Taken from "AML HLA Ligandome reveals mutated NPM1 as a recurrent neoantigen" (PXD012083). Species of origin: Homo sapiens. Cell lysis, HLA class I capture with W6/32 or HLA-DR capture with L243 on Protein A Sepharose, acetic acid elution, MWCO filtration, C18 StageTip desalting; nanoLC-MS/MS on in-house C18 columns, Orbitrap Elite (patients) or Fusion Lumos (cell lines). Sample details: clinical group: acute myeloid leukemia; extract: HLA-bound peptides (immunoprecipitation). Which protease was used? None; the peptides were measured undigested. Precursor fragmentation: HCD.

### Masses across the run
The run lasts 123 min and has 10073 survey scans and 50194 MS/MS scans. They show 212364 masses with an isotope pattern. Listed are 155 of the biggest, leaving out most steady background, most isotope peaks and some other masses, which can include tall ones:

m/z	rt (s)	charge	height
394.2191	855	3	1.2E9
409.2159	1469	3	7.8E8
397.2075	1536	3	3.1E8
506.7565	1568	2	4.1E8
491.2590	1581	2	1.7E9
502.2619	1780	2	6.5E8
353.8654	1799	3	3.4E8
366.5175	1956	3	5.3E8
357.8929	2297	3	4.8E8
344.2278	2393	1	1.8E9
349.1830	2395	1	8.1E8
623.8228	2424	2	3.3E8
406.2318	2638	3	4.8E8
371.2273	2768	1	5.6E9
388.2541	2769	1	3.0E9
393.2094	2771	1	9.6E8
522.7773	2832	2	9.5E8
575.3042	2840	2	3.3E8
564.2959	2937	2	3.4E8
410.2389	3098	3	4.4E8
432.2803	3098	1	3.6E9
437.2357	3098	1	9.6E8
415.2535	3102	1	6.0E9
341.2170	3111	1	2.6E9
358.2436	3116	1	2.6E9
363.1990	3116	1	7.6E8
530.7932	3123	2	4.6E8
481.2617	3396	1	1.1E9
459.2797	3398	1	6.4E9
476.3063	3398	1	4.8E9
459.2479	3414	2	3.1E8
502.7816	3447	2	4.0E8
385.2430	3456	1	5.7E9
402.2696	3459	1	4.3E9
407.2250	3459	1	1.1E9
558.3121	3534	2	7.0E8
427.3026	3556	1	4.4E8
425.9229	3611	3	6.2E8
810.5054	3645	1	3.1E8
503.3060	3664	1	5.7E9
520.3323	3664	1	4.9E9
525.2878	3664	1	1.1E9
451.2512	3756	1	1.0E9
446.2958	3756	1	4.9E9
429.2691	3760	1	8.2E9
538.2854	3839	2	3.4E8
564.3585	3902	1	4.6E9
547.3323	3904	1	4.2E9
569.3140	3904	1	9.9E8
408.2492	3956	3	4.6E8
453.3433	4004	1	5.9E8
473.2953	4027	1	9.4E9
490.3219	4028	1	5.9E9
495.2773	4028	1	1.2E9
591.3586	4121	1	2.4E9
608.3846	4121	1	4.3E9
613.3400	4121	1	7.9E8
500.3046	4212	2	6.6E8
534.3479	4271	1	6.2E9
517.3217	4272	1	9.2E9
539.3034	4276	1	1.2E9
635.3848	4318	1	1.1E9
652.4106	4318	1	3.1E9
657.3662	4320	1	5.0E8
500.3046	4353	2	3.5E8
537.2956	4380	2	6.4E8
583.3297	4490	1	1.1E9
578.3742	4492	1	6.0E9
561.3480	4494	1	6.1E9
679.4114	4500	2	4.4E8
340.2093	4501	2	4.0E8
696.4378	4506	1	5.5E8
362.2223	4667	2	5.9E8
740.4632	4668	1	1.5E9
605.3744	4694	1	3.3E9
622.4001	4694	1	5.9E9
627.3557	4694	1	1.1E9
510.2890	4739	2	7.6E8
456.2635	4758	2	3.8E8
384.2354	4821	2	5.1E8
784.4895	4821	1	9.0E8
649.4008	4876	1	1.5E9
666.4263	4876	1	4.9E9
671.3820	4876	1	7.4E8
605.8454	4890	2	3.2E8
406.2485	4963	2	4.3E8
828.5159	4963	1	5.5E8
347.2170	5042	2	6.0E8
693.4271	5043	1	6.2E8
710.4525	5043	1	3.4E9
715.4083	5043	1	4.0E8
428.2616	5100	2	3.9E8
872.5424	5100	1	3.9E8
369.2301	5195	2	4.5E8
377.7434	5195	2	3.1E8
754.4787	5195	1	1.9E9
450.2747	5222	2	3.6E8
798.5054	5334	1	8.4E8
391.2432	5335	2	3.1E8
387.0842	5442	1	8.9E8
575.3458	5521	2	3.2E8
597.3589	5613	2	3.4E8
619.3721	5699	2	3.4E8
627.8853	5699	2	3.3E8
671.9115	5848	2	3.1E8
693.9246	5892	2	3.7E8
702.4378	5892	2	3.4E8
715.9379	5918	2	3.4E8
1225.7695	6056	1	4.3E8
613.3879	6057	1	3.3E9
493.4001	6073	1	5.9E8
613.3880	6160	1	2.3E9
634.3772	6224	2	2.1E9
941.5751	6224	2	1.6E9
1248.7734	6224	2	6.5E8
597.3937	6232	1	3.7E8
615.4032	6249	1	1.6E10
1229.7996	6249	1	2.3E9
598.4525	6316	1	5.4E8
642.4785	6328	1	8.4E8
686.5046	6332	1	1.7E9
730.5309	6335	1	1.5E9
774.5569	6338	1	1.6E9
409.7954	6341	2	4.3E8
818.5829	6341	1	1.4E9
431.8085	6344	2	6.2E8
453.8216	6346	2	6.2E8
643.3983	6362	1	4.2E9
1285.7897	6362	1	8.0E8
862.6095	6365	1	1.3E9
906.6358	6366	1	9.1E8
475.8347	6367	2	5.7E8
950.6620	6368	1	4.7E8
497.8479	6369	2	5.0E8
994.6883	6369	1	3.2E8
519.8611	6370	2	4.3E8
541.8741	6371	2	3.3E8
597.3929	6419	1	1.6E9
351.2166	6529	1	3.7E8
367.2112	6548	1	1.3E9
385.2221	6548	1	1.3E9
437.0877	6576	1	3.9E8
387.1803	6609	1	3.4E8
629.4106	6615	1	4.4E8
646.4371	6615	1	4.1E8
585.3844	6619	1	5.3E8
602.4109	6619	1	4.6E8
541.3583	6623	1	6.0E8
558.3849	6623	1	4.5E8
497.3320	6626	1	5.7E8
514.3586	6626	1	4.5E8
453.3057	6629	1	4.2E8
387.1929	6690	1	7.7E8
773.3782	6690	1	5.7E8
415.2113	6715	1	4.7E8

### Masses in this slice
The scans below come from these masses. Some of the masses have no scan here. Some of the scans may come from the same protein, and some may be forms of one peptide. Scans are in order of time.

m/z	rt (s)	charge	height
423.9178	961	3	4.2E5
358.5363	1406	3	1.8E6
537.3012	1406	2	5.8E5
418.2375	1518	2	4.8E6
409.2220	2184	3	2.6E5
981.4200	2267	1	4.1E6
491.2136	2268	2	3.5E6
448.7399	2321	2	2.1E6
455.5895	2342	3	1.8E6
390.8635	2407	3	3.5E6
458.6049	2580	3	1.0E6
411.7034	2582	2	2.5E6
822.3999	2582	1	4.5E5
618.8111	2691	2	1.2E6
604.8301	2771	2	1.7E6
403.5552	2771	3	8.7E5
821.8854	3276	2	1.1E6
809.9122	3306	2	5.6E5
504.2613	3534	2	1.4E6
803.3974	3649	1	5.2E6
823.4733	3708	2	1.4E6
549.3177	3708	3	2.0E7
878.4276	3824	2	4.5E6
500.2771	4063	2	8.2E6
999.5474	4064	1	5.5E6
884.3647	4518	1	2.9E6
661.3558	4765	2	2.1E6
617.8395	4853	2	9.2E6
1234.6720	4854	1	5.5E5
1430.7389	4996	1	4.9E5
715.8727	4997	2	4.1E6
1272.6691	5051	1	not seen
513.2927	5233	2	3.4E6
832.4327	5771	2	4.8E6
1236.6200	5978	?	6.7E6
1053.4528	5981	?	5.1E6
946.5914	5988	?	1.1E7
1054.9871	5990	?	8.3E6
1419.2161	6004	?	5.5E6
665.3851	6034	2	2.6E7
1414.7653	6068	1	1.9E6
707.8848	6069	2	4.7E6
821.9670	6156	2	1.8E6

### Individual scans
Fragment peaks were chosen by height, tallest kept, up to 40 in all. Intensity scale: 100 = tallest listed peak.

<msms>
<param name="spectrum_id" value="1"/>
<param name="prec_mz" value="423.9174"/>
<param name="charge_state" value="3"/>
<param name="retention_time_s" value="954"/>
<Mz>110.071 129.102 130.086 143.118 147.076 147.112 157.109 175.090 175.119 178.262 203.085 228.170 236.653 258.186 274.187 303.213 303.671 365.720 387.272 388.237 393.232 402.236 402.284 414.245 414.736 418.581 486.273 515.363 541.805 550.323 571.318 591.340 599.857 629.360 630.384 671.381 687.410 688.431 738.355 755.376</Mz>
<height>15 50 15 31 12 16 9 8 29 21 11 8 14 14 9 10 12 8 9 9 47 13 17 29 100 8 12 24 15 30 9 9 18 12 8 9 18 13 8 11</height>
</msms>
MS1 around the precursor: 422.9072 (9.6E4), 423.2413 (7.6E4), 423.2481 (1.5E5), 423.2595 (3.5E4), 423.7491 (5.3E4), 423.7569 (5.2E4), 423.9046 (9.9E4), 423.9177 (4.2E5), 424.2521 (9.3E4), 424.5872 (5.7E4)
Peak identities: 147.112 (y1) | 303.213 (y2) | 402.284 (y3) | 515.363 (y4) | 258.186 (y4^2) | 630.384 (y5) | 687.410 (y6) | 550.323 (y9^2) | 599.857 (y10^2) | 755.376 (b7) | 129.102 (y1-H2O) | 130.086 (y1-NH3) | 541.805 (y9-NH3^2) | 591.340 (y10-NH3^2) | 738.355 (b7-NH3) | 143.118 (a2)
Best candidate: AVRQQGDLVRK
Match confidence: very strong, 99%
Source protein: Glycine--tRNA ligase (GARS1, P41250)

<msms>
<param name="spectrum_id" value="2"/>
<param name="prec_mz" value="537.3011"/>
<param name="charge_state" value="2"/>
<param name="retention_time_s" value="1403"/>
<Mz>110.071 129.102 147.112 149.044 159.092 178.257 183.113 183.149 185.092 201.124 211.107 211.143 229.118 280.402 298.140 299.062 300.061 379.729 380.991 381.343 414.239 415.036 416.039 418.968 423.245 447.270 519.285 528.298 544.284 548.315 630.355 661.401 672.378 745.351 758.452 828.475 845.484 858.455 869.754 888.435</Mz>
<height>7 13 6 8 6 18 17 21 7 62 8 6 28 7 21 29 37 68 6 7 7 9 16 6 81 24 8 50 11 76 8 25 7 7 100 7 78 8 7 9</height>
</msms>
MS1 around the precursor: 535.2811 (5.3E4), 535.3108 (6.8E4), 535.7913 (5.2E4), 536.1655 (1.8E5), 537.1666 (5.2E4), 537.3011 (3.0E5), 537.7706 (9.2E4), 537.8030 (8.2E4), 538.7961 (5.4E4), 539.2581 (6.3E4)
Peak identities: 147.112 (y1) | 447.270 (y4) | 548.315 (y5) | 661.401 (y6) | 758.452 (y7) | 379.729 (y7^2) | 845.484 (y8) | 423.245 (y8^2) | 229.118 (b2) | 129.102 (y1-H2O) | 414.239 (y8-H2O^2) | 211.107 (b2-H2O) | 298.140 (b3-H2O) | 201.124 (a2) | 528.298 (precursor-H2O^2) | 183.149 (internal PI-CO) | 185.092 (internal SP) | 211.143 (internal PI)
Best candidate: EVSPITGRSK
Match confidence: very strong, 99%
Source protein: Metalloendopeptidase OMA1, mitochondrial (OMA1, Q96E52)

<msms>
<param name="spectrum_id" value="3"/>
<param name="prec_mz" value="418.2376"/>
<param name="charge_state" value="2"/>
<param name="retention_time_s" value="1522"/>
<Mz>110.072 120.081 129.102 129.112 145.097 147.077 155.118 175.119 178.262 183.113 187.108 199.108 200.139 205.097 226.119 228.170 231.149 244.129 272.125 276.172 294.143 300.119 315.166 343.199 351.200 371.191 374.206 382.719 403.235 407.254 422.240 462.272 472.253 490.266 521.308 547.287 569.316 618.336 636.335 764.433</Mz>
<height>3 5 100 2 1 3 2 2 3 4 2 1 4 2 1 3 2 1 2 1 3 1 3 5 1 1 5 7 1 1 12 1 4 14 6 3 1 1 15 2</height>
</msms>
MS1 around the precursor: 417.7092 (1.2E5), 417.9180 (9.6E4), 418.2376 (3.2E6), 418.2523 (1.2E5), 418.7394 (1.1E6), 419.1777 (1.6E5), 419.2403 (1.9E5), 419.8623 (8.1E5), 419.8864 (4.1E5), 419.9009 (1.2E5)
Peak identities: 147.077 (y2) | 294.143 (y3) | 422.240 (y4) | 521.308 (y5) | 636.335 (y6) | 764.433 (y7) | 382.719 (y7^2) | 200.139 (b2) | 315.166 (b3) | 374.206 (y7-NH3^2) | 183.113 (b2-NH3) | 199.108 (b4-NH3^2) | 343.199 (internal KDV) | 490.266 (internal DVKF) | 120.081 (imm. F)
Best candidate: AKDVKFGA
Match confidence: very strong, 99%
Source protein: 60 kDa heat shock protein, mitochondrial (HSPD1, P10809)

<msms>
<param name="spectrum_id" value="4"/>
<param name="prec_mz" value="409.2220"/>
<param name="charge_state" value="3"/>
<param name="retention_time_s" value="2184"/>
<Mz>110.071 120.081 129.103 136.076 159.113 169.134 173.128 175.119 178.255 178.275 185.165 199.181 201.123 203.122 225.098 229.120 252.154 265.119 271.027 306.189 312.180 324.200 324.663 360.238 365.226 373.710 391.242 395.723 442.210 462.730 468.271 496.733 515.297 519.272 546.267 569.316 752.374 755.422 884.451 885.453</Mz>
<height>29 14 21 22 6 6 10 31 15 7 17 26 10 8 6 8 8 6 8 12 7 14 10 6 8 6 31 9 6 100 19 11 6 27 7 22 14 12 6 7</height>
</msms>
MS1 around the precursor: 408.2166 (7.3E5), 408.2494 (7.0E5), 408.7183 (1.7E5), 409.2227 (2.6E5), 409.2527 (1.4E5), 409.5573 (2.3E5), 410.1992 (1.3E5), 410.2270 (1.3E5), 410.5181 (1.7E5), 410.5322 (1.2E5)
Peak identities: 175.119 (y1) | 312.180 (y2) | 468.271 (y4) | 569.316 (y5) | 755.422 (y7) | 884.451 (y8) | 185.165 (a2) | 110.071 (imm. H)
Best candidate: IVEESVTGVHR
Match confidence: strong, 95%
Source protein: S-adenosylhomocysteine hydrolase-like protein 1 (AHCYL1, O43865) (or a close relative)

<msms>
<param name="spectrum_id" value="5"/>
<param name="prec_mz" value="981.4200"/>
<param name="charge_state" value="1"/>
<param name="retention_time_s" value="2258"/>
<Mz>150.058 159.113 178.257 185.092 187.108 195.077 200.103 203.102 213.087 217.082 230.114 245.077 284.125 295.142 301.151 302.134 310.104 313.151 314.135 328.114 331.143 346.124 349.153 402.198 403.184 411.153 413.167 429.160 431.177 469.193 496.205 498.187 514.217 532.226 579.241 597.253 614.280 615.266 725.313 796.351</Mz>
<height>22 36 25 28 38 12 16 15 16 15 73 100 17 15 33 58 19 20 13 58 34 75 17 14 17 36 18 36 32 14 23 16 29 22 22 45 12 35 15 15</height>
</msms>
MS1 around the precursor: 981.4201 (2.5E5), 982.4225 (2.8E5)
Peak identities: 150.058 (y1) | 349.153 (y3) | 187.108 (b2) | 302.134 (b3) | 431.177 (b4) | 532.226 (b5) | 331.143 (y3-H2O) | 413.167 (b4-H2O) | 514.217 (b5-H2O) | 615.266 (b6-H2O) | 159.113 (a2) | 403.184 (a4) | 301.151 (internal TQA) | 328.114 (internal DET-H2O) | 346.124 (internal DET) | 402.198 (internal TTQA)
Best candidate: SVDETTQAM
Match confidence: very strong, 99%
Source protein: Splicing factor U2AF 65 kDa subunit (U2AF2, P26368)

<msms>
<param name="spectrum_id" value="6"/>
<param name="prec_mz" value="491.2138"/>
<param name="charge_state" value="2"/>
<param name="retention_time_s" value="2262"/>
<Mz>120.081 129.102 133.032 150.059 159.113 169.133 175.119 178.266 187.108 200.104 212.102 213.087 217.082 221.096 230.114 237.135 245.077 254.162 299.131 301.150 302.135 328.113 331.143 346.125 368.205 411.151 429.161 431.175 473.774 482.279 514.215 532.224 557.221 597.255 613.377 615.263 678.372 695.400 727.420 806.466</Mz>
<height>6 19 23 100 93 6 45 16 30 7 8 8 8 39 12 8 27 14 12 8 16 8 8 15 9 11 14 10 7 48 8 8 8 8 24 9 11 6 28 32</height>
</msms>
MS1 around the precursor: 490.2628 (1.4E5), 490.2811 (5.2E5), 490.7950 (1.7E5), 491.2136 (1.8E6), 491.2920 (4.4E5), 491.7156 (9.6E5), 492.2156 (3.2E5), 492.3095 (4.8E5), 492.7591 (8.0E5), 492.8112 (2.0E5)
Same neutral mass as scan 5, at another charge and at about the same time. Shared peaks include scan 5's b2, b3, b4, b5 and y1.
Peak identities: 150.059 (y1) | 221.096 (y2) | 187.108 (b2) | 302.135 (b3) | 431.175 (b4) | 532.224 (b5) | 331.143 (y3-H2O) | 514.215 (b5-H2O) | 615.263 (b6-H2O) | 159.113 (a2) | 200.104 (internal QA) | 212.102 (internal TQ-H2O) | 217.082 (internal DE-CO) | 230.114 (internal TQ) | 245.077 (internal DE) | 301.150 (internal TQA) | 328.113 (internal DET-H2O) | 346.125 (internal DET)
Best candidate: SVDETTQAM
Match confidence: very strong, 99%
Source protein: Splicing factor U2AF 65 kDa subunit (U2AF2, P26368)

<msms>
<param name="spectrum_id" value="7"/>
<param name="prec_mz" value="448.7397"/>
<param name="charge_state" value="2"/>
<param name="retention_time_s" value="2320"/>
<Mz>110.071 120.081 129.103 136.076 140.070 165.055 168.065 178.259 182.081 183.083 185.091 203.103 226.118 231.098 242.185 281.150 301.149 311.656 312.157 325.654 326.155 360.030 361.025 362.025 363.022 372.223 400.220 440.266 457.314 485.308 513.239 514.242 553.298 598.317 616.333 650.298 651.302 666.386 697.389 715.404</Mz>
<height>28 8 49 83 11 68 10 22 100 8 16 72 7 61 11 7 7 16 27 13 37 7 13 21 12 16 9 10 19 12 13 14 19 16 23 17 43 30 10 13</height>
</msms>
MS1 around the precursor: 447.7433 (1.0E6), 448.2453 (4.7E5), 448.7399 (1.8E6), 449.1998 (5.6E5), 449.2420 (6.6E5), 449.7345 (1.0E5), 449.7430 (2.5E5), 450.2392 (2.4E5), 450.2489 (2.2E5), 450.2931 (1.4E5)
Peak identities: 182.081 (y1) | 281.150 (y2) | 553.298 (y5) | 666.386 (y6) | 231.098 (b2) | 616.333 (b6) | 715.404 (b7) | 598.317 (b6-H2O) | 697.389 (b7-H2O) | 203.103 (a2) | 242.185 (internal IK) | 372.223 (internal KGSV) | 136.076 (imm. Y) | 183.083 (y1 M+1)
Best candidate: TEIKGSVY
Match confidence: moderate, 80%
Source protein: Zinc finger-containing ubiquitin peptidase 1 (ZUP1, Q96AP4), if the peptide is right

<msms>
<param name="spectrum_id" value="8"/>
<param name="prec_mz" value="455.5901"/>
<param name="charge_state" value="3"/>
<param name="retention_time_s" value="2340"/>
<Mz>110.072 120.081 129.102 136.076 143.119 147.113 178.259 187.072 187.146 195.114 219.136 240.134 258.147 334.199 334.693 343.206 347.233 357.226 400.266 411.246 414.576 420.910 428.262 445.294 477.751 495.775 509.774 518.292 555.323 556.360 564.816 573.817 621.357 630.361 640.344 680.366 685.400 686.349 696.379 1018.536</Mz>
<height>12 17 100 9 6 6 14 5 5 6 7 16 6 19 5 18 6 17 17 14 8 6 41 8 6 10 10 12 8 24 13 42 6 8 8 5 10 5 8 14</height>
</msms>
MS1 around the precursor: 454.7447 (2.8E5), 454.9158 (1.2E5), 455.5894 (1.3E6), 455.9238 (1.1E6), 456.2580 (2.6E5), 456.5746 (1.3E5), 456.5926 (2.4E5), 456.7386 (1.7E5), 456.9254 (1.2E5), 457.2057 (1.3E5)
Peak identities: 219.136 (y2) | 347.233 (y3) | 680.366 (y6) | 357.226 (b3) | 428.262 (b4) | 556.360 (b5) | 685.400 (b6) | 343.206 (b6^2) | 1018.536 (b9) | 509.774 (b9^2) | 573.817 (b10^2) | 630.361 (b11^2) | 495.775 (y9-H2O^2) | 334.199 (b6-H2O^2) | 334.693 (b6-NH3^2) | 564.816 (b10-H2O^2) | 621.357 (b11-H2O^2) | 400.266 (a4) | 187.072 (internal EG) | 240.134 (internal KE-H2O) | 258.147 (internal KE) | 120.081 (imm. F)
Best candidate: RSIAKEGFEKIS
Match confidence: very strong, 99%
Source protein: 60 kDa heat shock protein, mitochondrial (HSPD1, P10809)

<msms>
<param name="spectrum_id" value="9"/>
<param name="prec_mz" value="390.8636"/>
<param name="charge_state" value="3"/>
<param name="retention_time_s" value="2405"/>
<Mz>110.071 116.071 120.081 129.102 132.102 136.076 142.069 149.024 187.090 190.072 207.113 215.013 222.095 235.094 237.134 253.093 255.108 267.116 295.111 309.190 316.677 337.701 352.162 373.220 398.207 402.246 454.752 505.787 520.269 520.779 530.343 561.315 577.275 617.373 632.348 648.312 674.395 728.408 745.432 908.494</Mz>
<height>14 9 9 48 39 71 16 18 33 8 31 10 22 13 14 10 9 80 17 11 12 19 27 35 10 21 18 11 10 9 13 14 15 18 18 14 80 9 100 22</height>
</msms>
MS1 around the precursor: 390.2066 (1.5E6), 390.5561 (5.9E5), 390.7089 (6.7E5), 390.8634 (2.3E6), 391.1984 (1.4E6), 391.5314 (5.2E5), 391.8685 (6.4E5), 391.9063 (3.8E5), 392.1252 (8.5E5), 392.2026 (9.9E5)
Peak identities: 132.102 (y1) | 402.246 (y3) | 530.343 (y4) | 617.373 (y5) | 309.190 (y5^2) | 674.395 (y6) | 337.701 (y6^2) | 745.432 (y7) | 373.220 (y7^2) | 908.494 (y8) | 454.752 (y8^2) | 520.269 (y9^2) | 728.408 (y7-NH3) | 235.094 (a2) | 267.116 (internal MY-CO) | 295.111 (internal MY) | 136.076 (imm. Y)
Best candidate: MMYAGSKNRL
Match confidence: very strong, 99%
Source protein: Glia maturation factor gamma (GMFG, O60234)

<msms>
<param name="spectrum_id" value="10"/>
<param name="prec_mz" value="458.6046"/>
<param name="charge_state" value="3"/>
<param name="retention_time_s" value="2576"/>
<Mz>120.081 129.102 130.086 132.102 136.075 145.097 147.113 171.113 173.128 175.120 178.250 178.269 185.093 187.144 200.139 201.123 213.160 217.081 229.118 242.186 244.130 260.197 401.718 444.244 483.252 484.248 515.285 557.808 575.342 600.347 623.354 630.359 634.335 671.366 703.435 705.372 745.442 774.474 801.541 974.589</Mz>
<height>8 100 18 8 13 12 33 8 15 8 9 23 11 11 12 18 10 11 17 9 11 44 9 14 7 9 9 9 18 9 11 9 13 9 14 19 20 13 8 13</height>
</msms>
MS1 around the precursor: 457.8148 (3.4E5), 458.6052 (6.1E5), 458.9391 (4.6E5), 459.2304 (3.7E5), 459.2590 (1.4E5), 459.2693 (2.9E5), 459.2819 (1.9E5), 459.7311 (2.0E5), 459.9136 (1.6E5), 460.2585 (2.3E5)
Peak identities: 147.113 (y1) | 260.197 (y2) | 575.342 (y5) | 703.435 (y6) | 774.474 (y7) | 974.589 (y9) | 623.354 (y12^2) | 244.130 (b2) | 671.366 (b7) | 557.808 (b11^2) | 129.102 (y1-H2O) | 130.086 (y1-NH3) | 242.186 (y2-H2O) | 483.252 (b5-H2O) | 484.248 (b5-NH3) | 444.244 (internal KSID)
Best candidate: KDGVTVAKSIDLK
Match confidence: very strong, 99%
Source protein: 60 kDa heat shock protein, mitochondrial (HSPD1, P10809)

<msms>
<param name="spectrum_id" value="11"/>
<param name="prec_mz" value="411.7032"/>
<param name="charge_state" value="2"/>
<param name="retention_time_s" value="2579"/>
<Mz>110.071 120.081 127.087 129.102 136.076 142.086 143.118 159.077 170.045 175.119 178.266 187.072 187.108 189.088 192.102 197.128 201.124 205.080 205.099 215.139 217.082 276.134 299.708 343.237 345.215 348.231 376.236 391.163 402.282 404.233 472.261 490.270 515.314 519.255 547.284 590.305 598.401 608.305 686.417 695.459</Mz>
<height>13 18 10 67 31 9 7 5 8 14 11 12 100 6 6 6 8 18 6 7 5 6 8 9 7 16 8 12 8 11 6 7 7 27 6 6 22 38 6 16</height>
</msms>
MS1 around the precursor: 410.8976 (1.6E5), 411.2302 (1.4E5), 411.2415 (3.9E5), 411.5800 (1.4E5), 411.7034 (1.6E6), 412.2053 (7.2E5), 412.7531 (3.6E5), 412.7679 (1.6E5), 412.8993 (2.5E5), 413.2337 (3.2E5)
Peak identities: 205.080 (y2) | 608.305 (y6) | 490.270 (b4) | 547.284 (b5) | 187.072 (y2-H2O) | 590.305 (y6-H2O) | 472.261 (b4-H2O) | 187.108 (a2) | 276.134 (internal FGA) | 391.163 (internal FGAD) | 120.081 (imm. F)
Best candidate: DVKFGADA
Match confidence: strong, 95%
Source protein: 60 kDa heat shock protein, mitochondrial (HSPD1, P10809)

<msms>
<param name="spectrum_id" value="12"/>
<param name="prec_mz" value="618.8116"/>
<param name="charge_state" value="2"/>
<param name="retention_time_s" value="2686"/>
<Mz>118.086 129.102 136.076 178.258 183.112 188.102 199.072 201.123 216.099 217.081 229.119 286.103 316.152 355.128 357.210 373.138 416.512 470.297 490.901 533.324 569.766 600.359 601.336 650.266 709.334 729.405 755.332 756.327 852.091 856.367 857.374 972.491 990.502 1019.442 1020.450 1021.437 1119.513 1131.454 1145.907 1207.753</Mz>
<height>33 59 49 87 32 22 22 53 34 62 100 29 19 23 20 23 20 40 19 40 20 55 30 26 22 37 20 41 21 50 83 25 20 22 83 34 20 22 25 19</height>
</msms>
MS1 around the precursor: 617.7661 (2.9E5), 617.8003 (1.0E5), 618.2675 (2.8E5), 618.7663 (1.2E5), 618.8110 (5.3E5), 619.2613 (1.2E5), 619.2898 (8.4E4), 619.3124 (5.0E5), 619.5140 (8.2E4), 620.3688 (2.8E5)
Peak identities: 118.086 (y1) | 229.119 (b2) | 357.210 (b3) | 470.297 (b4) | 601.336 (b5) | 729.405 (b6) | 990.502 (b9) | 1119.513 (b10) | 316.152 (y3-H2O) | 972.491 (b9-H2O) | 201.123 (a2)
Best candidate: VEKIMQSSSEV
Match confidence: very strong, 99%
Source protein: 60 kDa heat shock protein, mitochondrial (HSPD1, P10809)

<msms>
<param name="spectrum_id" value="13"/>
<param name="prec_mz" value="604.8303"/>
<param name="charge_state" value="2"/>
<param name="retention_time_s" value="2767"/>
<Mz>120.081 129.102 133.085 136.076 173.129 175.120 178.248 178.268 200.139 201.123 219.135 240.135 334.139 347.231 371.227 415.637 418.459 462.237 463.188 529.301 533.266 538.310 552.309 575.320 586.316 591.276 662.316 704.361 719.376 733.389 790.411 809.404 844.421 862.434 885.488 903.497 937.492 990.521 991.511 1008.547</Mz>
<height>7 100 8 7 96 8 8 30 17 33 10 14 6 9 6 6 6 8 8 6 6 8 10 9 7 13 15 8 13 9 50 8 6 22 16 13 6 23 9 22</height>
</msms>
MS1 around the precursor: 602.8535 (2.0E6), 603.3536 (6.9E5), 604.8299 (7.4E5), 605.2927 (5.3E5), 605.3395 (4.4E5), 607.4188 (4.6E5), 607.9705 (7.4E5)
Compared with scan 8, this peptide measures about 156.10 Da lighter. Recurring here: that scan's y2 and y3. Moved by the same mass, divided by the ion's charge: scan 8's b3 to 201.123 (b2 here), b6 to 529.301 (b5 here), b9 to 862.434 (b8 here), b11^2 to 552.309 (b10^2 here).
Peak identities: 219.135 (y2) | 347.231 (y3) | 809.404 (y7) | 937.492 (y8) | 1008.547 (y9) | 201.123 (b2) | 529.301 (b5) | 586.316 (b6) | 733.389 (b7) | 862.434 (b8) | 990.521 (b9) | 552.309 (b10^2) | 991.511 (y9-NH3) | 844.421 (b8-H2O) | 173.129 (a2) | 200.139 (internal AK) | 334.139 (internal EGF) | 371.227 (internal EKI) | 462.237 (internal KEGF) | 120.081 (imm. F)
Best candidate: SIAKEGFEKIS
Match confidence: very strong, 99%
Source protein: 60 kDa heat shock protein, mitochondrial (HSPD1, P10809)

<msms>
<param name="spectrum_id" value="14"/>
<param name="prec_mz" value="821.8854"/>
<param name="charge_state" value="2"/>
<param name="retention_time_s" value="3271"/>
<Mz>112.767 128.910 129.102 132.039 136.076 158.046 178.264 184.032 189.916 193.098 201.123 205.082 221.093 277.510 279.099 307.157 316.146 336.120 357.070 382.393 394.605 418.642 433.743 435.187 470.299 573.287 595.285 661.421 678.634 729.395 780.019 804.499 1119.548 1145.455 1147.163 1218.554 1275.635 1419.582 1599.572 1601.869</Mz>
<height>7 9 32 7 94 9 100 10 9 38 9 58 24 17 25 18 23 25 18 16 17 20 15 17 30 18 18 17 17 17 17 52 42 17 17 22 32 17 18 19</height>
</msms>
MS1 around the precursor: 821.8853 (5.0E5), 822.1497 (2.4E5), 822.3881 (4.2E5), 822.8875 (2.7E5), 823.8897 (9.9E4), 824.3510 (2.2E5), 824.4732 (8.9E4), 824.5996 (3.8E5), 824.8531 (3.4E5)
Peak identities: 205.082 (y2) | 470.299 (b4) | 729.395 (b6) | 1119.548 (b10) | 1275.635 (b12) | 201.123 (a2) | 336.120 (internal GYD) | 435.187 (internal VGYD) | 136.076 (imm. Y)
Best candidate: VEKIMQSSSEVGYDA
Match confidence: strong, 90%
Source protein: 60 kDa heat shock protein, mitochondrial (HSPD1, P10809)

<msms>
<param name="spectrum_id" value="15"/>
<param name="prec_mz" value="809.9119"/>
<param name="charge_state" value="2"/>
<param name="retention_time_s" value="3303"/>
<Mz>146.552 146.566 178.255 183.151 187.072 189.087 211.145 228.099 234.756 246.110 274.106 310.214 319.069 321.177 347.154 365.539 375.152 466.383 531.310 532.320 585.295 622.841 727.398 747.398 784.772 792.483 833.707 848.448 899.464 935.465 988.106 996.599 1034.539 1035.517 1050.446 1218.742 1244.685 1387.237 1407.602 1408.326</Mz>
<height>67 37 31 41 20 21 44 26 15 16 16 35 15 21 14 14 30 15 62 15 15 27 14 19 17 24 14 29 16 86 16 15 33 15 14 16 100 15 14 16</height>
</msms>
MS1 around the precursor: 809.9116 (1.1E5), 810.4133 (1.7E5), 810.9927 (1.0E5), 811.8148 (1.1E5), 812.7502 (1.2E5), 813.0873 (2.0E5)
Peak identities: 321.177 (y3) | 531.310 (y5) | 747.398 (y7) | 848.448 (y8) | 935.465 (y9) | 1034.539 (y10) | 1244.685 (y12) | 622.841 (y12^2) | 189.087 (b2) | 246.110 (b3) | 375.152 (b4) | 585.295 (b6) | 228.099 (b3-H2O) | 347.154 (a4) | 183.151 (internal PL-CO) | 187.072 (internal GE) | 211.145 (internal PL) | 274.106 (internal SGE) | 310.214 (internal PLV)
Best candidate: TSGEPLVSTSEPLSSK
Match confidence: very strong, 99%
Source protein: Leukosialin (SPN, P16150)

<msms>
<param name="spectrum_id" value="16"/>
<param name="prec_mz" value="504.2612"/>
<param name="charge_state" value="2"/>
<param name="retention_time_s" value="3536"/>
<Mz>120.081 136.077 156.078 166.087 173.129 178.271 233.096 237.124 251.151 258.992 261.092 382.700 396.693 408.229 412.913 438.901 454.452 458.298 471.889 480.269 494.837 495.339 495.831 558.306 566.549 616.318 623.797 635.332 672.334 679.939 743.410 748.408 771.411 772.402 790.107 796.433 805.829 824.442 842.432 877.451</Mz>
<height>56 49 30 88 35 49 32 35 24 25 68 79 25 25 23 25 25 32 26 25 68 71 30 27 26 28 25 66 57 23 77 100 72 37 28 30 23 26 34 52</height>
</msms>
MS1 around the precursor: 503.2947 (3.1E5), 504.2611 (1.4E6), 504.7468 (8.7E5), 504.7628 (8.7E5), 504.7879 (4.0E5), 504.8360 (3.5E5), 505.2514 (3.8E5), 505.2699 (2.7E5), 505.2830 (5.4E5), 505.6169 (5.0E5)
Peak identities: 166.087 (y1) | 237.124 (y2) | 635.332 (y6) | 672.334 (b6) | 771.411 (b7) | 842.432 (b8) | 824.442 (b8-H2O) | 743.410 (a7) | 120.081 (imm. F)
Best candidate: RTDEIGVAF
Match confidence: moderate, 70%
Source protein: Glycine--tRNA ligase (GARS1, P41250), if the peptide is right

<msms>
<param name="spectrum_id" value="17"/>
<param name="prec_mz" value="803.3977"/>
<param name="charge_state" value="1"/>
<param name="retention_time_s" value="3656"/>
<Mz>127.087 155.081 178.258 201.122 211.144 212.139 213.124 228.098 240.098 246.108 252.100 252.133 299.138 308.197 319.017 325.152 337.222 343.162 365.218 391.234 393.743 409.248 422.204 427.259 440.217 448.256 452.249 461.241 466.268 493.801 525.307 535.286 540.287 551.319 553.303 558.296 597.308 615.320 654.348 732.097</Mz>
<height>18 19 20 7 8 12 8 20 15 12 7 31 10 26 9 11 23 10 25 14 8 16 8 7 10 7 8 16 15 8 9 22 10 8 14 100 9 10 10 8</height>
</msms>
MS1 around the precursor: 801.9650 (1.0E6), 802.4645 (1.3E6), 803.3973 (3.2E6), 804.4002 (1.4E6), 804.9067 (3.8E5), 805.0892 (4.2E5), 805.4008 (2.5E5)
Peak identities: 461.241 (y4) | 558.296 (y5) | 615.320 (y6) | 246.108 (b3) | 343.162 (b4) | 440.217 (b5) | 553.303 (b6) | 654.348 (b7) | 540.287 (y5-H2O) | 597.308 (y6-H2O) | 325.152 (b4-H2O) | 422.204 (b5-H2O) | 535.286 (b6-H2O) | 525.307 (a6) | 252.133 (internal GPP) | 308.197 (internal PPL) | 365.218 (internal GPPL) | 409.248 (internal PPLT)
Best candidate: TSGPPLTM
Match confidence: very strong, 99%
Source protein: Leukosialin (SPN, P16150)

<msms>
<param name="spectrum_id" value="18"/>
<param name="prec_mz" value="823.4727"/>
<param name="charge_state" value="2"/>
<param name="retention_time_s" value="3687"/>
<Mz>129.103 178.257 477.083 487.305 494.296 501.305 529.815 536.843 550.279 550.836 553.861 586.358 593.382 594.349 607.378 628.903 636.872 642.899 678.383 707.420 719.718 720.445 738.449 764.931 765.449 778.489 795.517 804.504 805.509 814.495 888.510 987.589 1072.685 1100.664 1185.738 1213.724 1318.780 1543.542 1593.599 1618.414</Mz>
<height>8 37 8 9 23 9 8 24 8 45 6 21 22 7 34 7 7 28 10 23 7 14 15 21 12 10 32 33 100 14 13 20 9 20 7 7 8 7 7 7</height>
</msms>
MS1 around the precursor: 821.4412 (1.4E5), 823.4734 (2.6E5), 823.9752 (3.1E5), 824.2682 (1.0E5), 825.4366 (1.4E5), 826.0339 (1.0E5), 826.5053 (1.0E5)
Peak identities: 550.279 (b5) | 678.383 (b6) | 888.510 (b8) | 987.589 (b9) | 494.296 (b9^2) | 1100.664 (b10) | 550.836 (b10^2) | 607.378 (b11^2) | 642.899 (b12^2) | 707.420 (b13^2) | 764.931 (b14^2)
Best candidate: ANAHRKPLVIIAEDV
Match confidence: very strong, 99%
Source protein: 60 kDa heat shock protein, mitochondrial (HSPD1, P10809)

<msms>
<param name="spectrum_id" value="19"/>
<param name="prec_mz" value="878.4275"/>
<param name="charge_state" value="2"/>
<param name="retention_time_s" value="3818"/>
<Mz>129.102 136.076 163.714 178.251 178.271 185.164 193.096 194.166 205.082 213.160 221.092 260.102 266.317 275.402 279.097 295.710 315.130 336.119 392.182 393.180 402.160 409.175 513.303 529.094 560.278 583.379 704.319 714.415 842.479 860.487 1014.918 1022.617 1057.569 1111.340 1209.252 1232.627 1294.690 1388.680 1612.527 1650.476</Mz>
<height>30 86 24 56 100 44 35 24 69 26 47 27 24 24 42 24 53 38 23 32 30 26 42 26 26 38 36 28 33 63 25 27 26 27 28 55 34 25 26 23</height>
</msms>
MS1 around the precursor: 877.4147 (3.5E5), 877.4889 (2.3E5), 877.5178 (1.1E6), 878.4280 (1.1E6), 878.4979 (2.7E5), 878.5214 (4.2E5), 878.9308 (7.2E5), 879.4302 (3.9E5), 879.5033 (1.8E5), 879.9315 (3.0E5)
Against scan 14, this peptide measures about 113.08 Da heavier. Recurring here: that scan's y2. Moved by the same mass: that scan's b4 to 583.379 (b5 here), b6 to 842.479 (b7 here), b10 to 1232.627 (b11 here).
Peak identities: 205.082 (y2) | 213.160 (b2) | 583.379 (b5) | 714.415 (b6) | 842.479 (b7) | 1232.627 (b11) | 185.164 (a2) | 336.119 (internal GYD) | 136.076 (imm. Y)
Best candidate: IVEKIMQSSSEVGYDA
Match confidence: strong, 90%
Source protein: 60 kDa heat shock protein, mitochondrial (HSPD1, P10809)

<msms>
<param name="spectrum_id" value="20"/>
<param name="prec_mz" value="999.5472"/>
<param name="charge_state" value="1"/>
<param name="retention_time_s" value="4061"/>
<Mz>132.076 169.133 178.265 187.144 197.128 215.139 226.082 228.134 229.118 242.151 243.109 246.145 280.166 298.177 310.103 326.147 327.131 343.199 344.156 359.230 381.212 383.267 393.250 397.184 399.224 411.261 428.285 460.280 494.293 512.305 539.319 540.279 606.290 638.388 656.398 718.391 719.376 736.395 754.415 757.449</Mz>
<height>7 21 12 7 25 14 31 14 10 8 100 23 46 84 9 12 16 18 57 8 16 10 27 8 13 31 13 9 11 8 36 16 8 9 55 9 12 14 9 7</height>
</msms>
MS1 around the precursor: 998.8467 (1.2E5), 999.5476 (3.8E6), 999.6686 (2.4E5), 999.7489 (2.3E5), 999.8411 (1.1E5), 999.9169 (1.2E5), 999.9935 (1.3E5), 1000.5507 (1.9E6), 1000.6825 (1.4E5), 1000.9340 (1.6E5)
Peak identities: 246.145 (y2) | 359.230 (y3) | 460.280 (y4) | 656.398 (y6) | 757.449 (y7) | 243.109 (b2) | 344.156 (b3) | 540.279 (b5) | 754.415 (b7) | 228.134 (y2-H2O) | 638.388 (y6-H2O) | 736.395 (b7-H2O) | 280.166 (internal TPV-H2O) | 298.177 (internal TPV) | 343.199 (internal TLQ) | 399.224 (internal TPVT) | 411.261 (internal PVTL) | 539.319 (internal PVTLQ)
Best candidate: NQTPVTLQV
Match confidence: very strong, 99%
Source protein: Splicing factor U2AF 65 kDa subunit (U2AF2, P26368)

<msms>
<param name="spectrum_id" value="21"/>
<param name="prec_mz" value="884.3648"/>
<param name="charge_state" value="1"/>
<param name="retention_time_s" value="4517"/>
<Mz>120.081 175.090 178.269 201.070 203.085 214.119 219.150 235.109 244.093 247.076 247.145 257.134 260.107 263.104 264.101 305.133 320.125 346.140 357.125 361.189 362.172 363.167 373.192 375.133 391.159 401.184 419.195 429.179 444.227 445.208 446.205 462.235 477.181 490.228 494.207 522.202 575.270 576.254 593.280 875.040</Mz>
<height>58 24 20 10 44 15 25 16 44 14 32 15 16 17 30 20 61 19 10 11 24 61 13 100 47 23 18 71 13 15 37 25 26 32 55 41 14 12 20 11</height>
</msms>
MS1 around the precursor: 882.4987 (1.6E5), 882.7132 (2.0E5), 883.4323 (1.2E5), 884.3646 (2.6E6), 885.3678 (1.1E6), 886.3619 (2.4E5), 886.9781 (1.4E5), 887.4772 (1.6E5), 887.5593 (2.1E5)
Peak identities: 264.101 (y2) | 363.167 (y3) | 203.085 (b2) | 260.107 (b3) | 375.133 (b4) | 522.202 (b5) | 357.125 (b4-H2O) | 175.090 (a2) | 494.207 (a5) | 244.093 (internal AGD) | 320.125 (internal GDF) | 361.189 (internal FVN) | 362.172 (internal DFV) | 391.159 (internal AGDF) | 419.195 (internal GDFV) | 120.081 (imm. F)
Best candidate: MAGDFVNM
Match confidence: very strong, 99%
Source protein: 60 kDa heat shock protein, mitochondrial (HSPD1, P10809)

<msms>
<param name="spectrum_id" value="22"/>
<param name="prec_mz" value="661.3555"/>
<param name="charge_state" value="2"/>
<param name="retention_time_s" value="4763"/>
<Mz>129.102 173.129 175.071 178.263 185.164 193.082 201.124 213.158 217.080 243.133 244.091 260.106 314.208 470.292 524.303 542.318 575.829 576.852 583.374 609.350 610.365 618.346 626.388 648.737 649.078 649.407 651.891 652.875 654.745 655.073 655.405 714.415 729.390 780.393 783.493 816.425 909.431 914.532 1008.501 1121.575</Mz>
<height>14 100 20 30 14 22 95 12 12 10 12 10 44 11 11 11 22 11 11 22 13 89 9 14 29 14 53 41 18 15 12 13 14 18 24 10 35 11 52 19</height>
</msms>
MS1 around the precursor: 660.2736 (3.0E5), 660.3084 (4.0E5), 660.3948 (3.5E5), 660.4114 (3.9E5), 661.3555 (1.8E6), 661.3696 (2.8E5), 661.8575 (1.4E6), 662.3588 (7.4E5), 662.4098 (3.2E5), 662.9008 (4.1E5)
Peak identities: 193.082 (y2) | 780.393 (y7) | 909.431 (y8) | 1008.501 (y9) | 1121.575 (y10) | 201.124 (b2) | 314.208 (b3) | 542.318 (b5) | 783.493 (b7) | 914.532 (b8) | 175.071 (y2-H2O) | 524.303 (b5-H2O) | 173.129 (a2) | 185.164 (internal IV-CO) | 213.158 (internal IV) | 260.106 (internal MQ)
Best candidate: SLIVEKIMQSSS
Match confidence: very strong, 99%
Source protein: 60 kDa heat shock protein, mitochondrial (HSPD1, P10809)

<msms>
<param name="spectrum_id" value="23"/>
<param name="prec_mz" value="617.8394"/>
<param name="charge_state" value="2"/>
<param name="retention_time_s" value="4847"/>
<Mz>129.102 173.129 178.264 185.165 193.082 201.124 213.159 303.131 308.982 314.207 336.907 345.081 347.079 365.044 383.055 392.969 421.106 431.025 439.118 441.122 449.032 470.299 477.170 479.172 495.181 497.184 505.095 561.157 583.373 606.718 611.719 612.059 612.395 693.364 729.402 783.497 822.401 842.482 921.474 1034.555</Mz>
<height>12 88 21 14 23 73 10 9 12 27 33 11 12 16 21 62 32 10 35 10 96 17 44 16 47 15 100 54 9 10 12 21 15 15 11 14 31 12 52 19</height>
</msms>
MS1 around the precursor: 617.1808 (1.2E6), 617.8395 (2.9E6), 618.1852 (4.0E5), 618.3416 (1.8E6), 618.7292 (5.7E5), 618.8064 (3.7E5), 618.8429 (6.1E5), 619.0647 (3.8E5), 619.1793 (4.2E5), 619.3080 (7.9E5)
Against scan 22, the neutral mass is about 87.03 Da lighter. Shared peaks include scan 22's b2, b3, b7 and y2. Shifted by that mass: scan 22's y7 to 693.364 (y6 here), y8 to 822.401 (y7 here), y9 to 921.474 (y8 here), y10 to 1034.555 (y9 here).
Peak identities: 193.082 (y2) | 693.364 (y6) | 822.401 (y7) | 921.474 (y8) | 1034.555 (y9) | 201.124 (b2) | 314.207 (b3) | 783.497 (b7) | 303.131 (y3-H2O) | 173.129 (a2) | 470.299 (internal IVEK)
Best candidate: SLIVEKIMQSS
Match confidence: very strong, 99%
Source protein: 60 kDa heat shock protein, mitochondrial (HSPD1, P10809)

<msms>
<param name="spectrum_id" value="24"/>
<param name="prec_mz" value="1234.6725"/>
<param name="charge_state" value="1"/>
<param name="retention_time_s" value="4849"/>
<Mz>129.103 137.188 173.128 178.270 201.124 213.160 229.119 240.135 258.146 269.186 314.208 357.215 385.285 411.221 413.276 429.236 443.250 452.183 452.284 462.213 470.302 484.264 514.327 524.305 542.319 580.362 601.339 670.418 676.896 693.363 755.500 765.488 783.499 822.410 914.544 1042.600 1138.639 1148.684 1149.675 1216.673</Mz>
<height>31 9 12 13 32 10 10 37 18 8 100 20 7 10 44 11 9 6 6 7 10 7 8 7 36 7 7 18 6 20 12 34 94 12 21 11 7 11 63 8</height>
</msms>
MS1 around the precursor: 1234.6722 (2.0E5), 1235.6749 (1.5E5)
Same neutral mass as scan 23, at another charge and at about the same time. The peaks in common include scan 23's b2, b3, b7, y6 and y7.
Peak identities: 452.183 (y4) | 693.363 (y6) | 822.410 (y7) | 201.124 (b2) | 314.208 (b3) | 413.276 (b4) | 542.319 (b5) | 670.418 (b6) | 783.499 (b7) | 914.544 (b8) | 1042.600 (b9) | 524.305 (b5-H2O) | 765.488 (b7-H2O) | 173.128 (a2) | 385.285 (a4) | 514.327 (a5) | 755.500 (a7) | 1216.673 (precursor-H2O) | 213.160 (internal IV) | 229.119 (internal VE) | 240.135 (internal EK-H2O) | 258.146 (internal EK) | 357.215 (internal VEK) | 470.302 (internal IVEK)
Best candidate: SLIVEKIMQSS
Match confidence: very strong, 99%
Source protein: 60 kDa heat shock protein, mitochondrial (HSPD1, P10809)

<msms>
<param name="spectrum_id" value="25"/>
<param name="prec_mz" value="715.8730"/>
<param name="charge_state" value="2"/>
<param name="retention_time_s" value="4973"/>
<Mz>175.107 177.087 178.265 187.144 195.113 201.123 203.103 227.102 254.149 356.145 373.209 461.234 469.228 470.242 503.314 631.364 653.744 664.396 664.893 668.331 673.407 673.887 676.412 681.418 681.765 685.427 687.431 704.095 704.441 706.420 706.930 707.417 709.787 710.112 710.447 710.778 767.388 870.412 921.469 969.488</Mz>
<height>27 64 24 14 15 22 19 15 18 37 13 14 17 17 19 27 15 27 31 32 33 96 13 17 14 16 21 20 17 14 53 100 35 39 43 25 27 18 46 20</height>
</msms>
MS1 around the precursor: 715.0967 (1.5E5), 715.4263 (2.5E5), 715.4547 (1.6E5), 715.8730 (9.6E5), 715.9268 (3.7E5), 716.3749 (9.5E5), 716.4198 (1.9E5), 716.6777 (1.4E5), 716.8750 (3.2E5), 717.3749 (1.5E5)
Peak identities: 177.087 (y2) | 203.103 (b2) | 870.412 (b8) | 969.488 (b9) | 373.209 (y4-H2O) | 175.107 (a2)
Best candidate: TTPEEIAQVATISA
Match confidence: strong, 90%
Source protein: 60 kDa heat shock protein, mitochondrial (HSPD1, P10809)

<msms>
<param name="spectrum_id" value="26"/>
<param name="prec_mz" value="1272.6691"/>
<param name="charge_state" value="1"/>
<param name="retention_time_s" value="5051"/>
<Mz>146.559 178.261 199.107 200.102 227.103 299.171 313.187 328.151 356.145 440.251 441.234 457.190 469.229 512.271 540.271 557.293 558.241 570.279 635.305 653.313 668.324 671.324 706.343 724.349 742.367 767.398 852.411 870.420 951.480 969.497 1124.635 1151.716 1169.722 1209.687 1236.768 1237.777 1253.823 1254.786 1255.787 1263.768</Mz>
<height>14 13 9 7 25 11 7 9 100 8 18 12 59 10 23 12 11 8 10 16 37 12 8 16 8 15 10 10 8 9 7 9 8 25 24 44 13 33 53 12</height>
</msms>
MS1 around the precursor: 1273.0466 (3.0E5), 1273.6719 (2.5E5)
Peak identities: 558.241 (b5) | 671.324 (b6) | 742.367 (b7) | 870.420 (b8) | 969.497 (b9) | 653.313 (b6-H2O) | 724.349 (b7-H2O) | 852.411 (b8-H2O) | 951.480 (b9-H2O)
Best candidate: TTPEEIAQVATI
Match confidence: strong, 90%
Source protein: 60 kDa heat shock protein, mitochondrial (HSPD1, P10809)

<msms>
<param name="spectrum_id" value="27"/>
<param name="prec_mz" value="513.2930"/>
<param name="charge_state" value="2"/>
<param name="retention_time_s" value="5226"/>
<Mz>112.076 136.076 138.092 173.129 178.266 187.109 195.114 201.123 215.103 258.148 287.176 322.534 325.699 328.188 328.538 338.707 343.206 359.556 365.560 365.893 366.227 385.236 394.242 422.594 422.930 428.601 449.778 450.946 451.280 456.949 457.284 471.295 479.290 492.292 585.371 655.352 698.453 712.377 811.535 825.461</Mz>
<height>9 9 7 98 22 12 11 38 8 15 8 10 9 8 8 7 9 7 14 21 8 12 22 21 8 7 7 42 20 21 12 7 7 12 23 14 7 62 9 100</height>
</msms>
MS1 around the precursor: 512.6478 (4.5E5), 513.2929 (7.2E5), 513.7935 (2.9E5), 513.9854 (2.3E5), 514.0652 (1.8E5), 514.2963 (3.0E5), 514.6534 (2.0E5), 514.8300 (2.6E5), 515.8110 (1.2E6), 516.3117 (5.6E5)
Peak identities: 492.292 (y4) | 655.352 (y5) | 712.377 (y6) | 825.461 (y7) | 201.123 (b2) | 173.129 (a2) | 136.076 (imm. Y)
Best candidate: TVLGYFIGR
Match confidence: very strong, 99%
Source protein: Glycine--tRNA ligase (GARS1, P41250)

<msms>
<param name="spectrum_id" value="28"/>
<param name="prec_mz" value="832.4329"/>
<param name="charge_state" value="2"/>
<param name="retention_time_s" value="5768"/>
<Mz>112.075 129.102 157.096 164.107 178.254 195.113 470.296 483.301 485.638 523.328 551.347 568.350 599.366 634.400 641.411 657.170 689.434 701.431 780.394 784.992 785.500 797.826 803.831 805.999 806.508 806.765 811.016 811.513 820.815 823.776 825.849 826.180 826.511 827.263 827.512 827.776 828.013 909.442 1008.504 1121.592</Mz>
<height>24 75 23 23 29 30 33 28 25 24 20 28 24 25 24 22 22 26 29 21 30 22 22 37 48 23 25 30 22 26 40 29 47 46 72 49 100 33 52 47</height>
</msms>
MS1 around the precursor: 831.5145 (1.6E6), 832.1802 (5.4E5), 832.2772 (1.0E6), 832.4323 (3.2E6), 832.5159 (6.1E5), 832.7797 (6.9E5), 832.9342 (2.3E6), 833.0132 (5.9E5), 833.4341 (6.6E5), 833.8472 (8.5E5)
Compared with scan 22, this peptide measures about 342.15 Da heavier. The peaks in common include that scan's y7, y8, y9 and y10.
Peak identities: 780.394 (y7) | 909.442 (y8) | 1008.504 (y9) | 1121.592 (y10) | 157.096 (b2) | 129.102 (a2)
Best candidate: GVEGSLIVEKIMQSSS
Match confidence: strong, 90%
Source protein: 60 kDa heat shock protein, mitochondrial (HSPD1, P10809)

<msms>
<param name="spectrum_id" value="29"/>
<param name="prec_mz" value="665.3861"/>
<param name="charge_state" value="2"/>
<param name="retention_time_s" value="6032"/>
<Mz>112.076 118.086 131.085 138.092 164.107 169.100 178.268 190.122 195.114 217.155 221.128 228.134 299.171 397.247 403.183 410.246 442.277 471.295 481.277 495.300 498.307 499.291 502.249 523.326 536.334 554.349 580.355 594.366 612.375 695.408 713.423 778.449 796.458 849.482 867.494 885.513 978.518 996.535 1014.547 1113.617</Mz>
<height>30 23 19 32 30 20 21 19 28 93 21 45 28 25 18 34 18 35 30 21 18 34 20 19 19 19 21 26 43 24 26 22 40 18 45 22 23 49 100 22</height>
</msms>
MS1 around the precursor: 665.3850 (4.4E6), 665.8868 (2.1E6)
Peak identities: 118.086 (y1) | 217.155 (y2) | 228.134 (b3) | 299.171 (b4) | 499.291 (b6) | 612.375 (b7) | 713.423 (b8) | 885.513 (b10) | 1014.547 (b11) | 1113.617 (b12) | 481.277 (b6-H2O) | 594.366 (b7-H2O) | 695.408 (b8-H2O) | 796.458 (b9-H2O) | 867.494 (b10-H2O) | 996.535 (b11-H2O) | 471.295 (a6) | 403.183 (internal TTAE)
Best candidate: AGVASLLTTAEVVV
Match confidence: very strong, 99%
Source protein: 60 kDa heat shock protein, mitochondrial (HSPD1, P10809)

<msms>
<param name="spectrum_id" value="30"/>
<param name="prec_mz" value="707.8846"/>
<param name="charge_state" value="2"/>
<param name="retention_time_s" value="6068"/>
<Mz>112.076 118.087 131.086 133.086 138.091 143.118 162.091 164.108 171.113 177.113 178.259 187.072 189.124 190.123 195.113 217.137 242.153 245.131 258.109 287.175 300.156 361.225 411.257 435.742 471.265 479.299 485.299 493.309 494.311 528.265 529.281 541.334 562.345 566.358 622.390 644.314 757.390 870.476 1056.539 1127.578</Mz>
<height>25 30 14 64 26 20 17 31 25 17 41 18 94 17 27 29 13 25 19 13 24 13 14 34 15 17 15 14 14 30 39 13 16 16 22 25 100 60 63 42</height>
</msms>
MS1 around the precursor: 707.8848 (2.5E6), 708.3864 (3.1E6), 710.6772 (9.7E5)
Peak identities: 118.087 (y1) | 189.124 (y2) | 245.131 (b2) | 529.281 (b5) | 644.314 (b6) | 757.390 (b7) | 870.476 (b8) | 1056.539 (b10) | 1127.578 (b11) | 171.113 (y2-H2O) | 217.137 (a2) | 187.072 (internal AD) | 258.109 (internal ADA) | 300.156 (internal LAD)
Best candidate: MLQGVDLLADAVAV
Match confidence: very strong, 99%
Source protein: 60 kDa heat shock protein, mitochondrial (HSPD1, P10809)

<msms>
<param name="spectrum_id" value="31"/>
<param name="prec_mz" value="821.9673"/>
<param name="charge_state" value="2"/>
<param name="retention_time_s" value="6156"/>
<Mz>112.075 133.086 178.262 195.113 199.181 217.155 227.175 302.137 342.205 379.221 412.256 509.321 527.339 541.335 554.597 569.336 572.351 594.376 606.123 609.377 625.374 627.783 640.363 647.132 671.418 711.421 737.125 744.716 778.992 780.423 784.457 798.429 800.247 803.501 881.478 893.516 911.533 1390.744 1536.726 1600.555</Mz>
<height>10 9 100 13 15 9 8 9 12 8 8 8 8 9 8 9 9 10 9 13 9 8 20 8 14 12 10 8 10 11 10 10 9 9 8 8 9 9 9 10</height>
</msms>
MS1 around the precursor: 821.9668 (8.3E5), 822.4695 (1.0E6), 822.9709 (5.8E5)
Peak identities: 217.155 (y2) | 227.175 (b2) | 342.205 (b3) | 640.363 (b7) | 798.429 (b9) | 911.533 (b10) | 780.423 (b9-H2O) | 893.516 (b10-H2O) | 199.181 (a2) | 302.137 (internal TAE)
Best candidate: LLDAAGVASLLTTAEVV
Match confidence: strong, 90%
Source protein: 60 kDa heat shock protein, mitochondrial (HSPD1, P10809)

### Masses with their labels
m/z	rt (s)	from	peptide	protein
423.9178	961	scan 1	AVRQQGDLVRK	GARS1
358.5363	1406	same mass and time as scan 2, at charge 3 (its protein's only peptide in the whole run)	EVSPITGRSK	OMA1 (rests on one peptide)
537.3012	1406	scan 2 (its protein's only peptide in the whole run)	EVSPITGRSK	OMA1 (rests on one peptide)
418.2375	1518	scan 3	AKDVKFGA	HSPD1
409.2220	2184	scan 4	IVEESVTGVHR	AHCYL1 (or a close relative)
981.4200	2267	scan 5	SVDETTQAM	U2AF2
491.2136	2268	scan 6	SVDETTQAM	U2AF2
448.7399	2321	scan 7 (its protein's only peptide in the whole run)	TEIKGSVY (uncertain)	ZUP1, if the peptide is right (rests on one peptide)
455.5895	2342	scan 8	RSIAKEGFEKIS	HSPD1
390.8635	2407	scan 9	MMYAGSKNRL	GMFG
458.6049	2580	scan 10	KDGVTVAKSIDLK	HSPD1
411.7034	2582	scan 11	DVKFGADA	HSPD1
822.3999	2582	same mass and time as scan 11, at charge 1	DVKFGADA	HSPD1
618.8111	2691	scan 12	VEKIMQSSSEV	HSPD1
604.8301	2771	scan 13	SIAKEGFEKIS	HSPD1
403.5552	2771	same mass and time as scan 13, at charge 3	SIAKEGFEKIS	HSPD1
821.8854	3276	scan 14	VEKIMQSSSEVGYDA	HSPD1
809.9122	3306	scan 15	TSGEPLVSTSEPLSSK	SPN
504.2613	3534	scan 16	RTDEIGVAF (uncertain)	GARS1, if the peptide is right
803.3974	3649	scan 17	TSGPPLTM	SPN
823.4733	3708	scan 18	ANAHRKPLVIIAEDV	HSPD1
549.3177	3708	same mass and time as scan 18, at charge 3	ANAHRKPLVIIAEDV	HSPD1
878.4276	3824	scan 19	IVEKIMQSSSEVGYDA	HSPD1
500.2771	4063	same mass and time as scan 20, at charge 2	NQTPVTLQV	U2AF2
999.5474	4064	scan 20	NQTPVTLQV	U2AF2
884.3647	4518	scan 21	MAGDFVNM	HSPD1
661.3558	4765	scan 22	SLIVEKIMQSSS	HSPD1
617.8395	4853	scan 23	SLIVEKIMQSS	HSPD1
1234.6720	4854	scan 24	SLIVEKIMQSS	HSPD1
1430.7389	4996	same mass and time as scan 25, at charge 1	TTPEEIAQVATISA	HSPD1
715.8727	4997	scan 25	TTPEEIAQVATISA	HSPD1
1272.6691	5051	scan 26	TTPEEIAQVATI	HSPD1
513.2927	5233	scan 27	TVLGYFIGR	GARS1
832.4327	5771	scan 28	GVEGSLIVEKIMQSSS	HSPD1
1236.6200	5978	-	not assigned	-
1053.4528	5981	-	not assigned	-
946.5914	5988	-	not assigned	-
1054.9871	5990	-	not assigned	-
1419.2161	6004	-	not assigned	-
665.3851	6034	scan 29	AGVASLLTTAEVVV	HSPD1
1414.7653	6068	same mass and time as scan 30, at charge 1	MLQGVDLLADAVAV	HSPD1
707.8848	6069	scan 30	MLQGVDLLADAVAV	HSPD1
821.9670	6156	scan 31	LLDAAGVASLLTTAEVV	HSPD1

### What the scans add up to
- Scans 1 and 27: 2 peptides of Glycine--tRNA ligase (GARS1, P41250). These scans cover residues 70-80 and 404-412 of its 739 residues. Scan 16 may belong here too.
- Scans 3, 8, 10, 11, 12, 13, 14, 18, 19, 21, 22, 23, 24, 25, 26, 28, 29, 30 and 31: 18 peptides of 60 kDa heat shock protein, mitochondrial (HSPD1, P10809). These scans cover residues 27-36, 40-53, 75-87, 121-132, 163-176, 264-278, 484-513 and 529-546 of its 573 residues.
- Scans 5, 6 and 20: 2 peptides of Splicing factor U2AF 65 kDa subunit (U2AF2, P26368). These scans cover residues 204-212 and 352-360 of its 475 residues.
- Scans 15 and 17: 2 peptides of Leukosialin (SPN, P16150). These scans cover residues 28-43 and 164-171 of its 400 residues.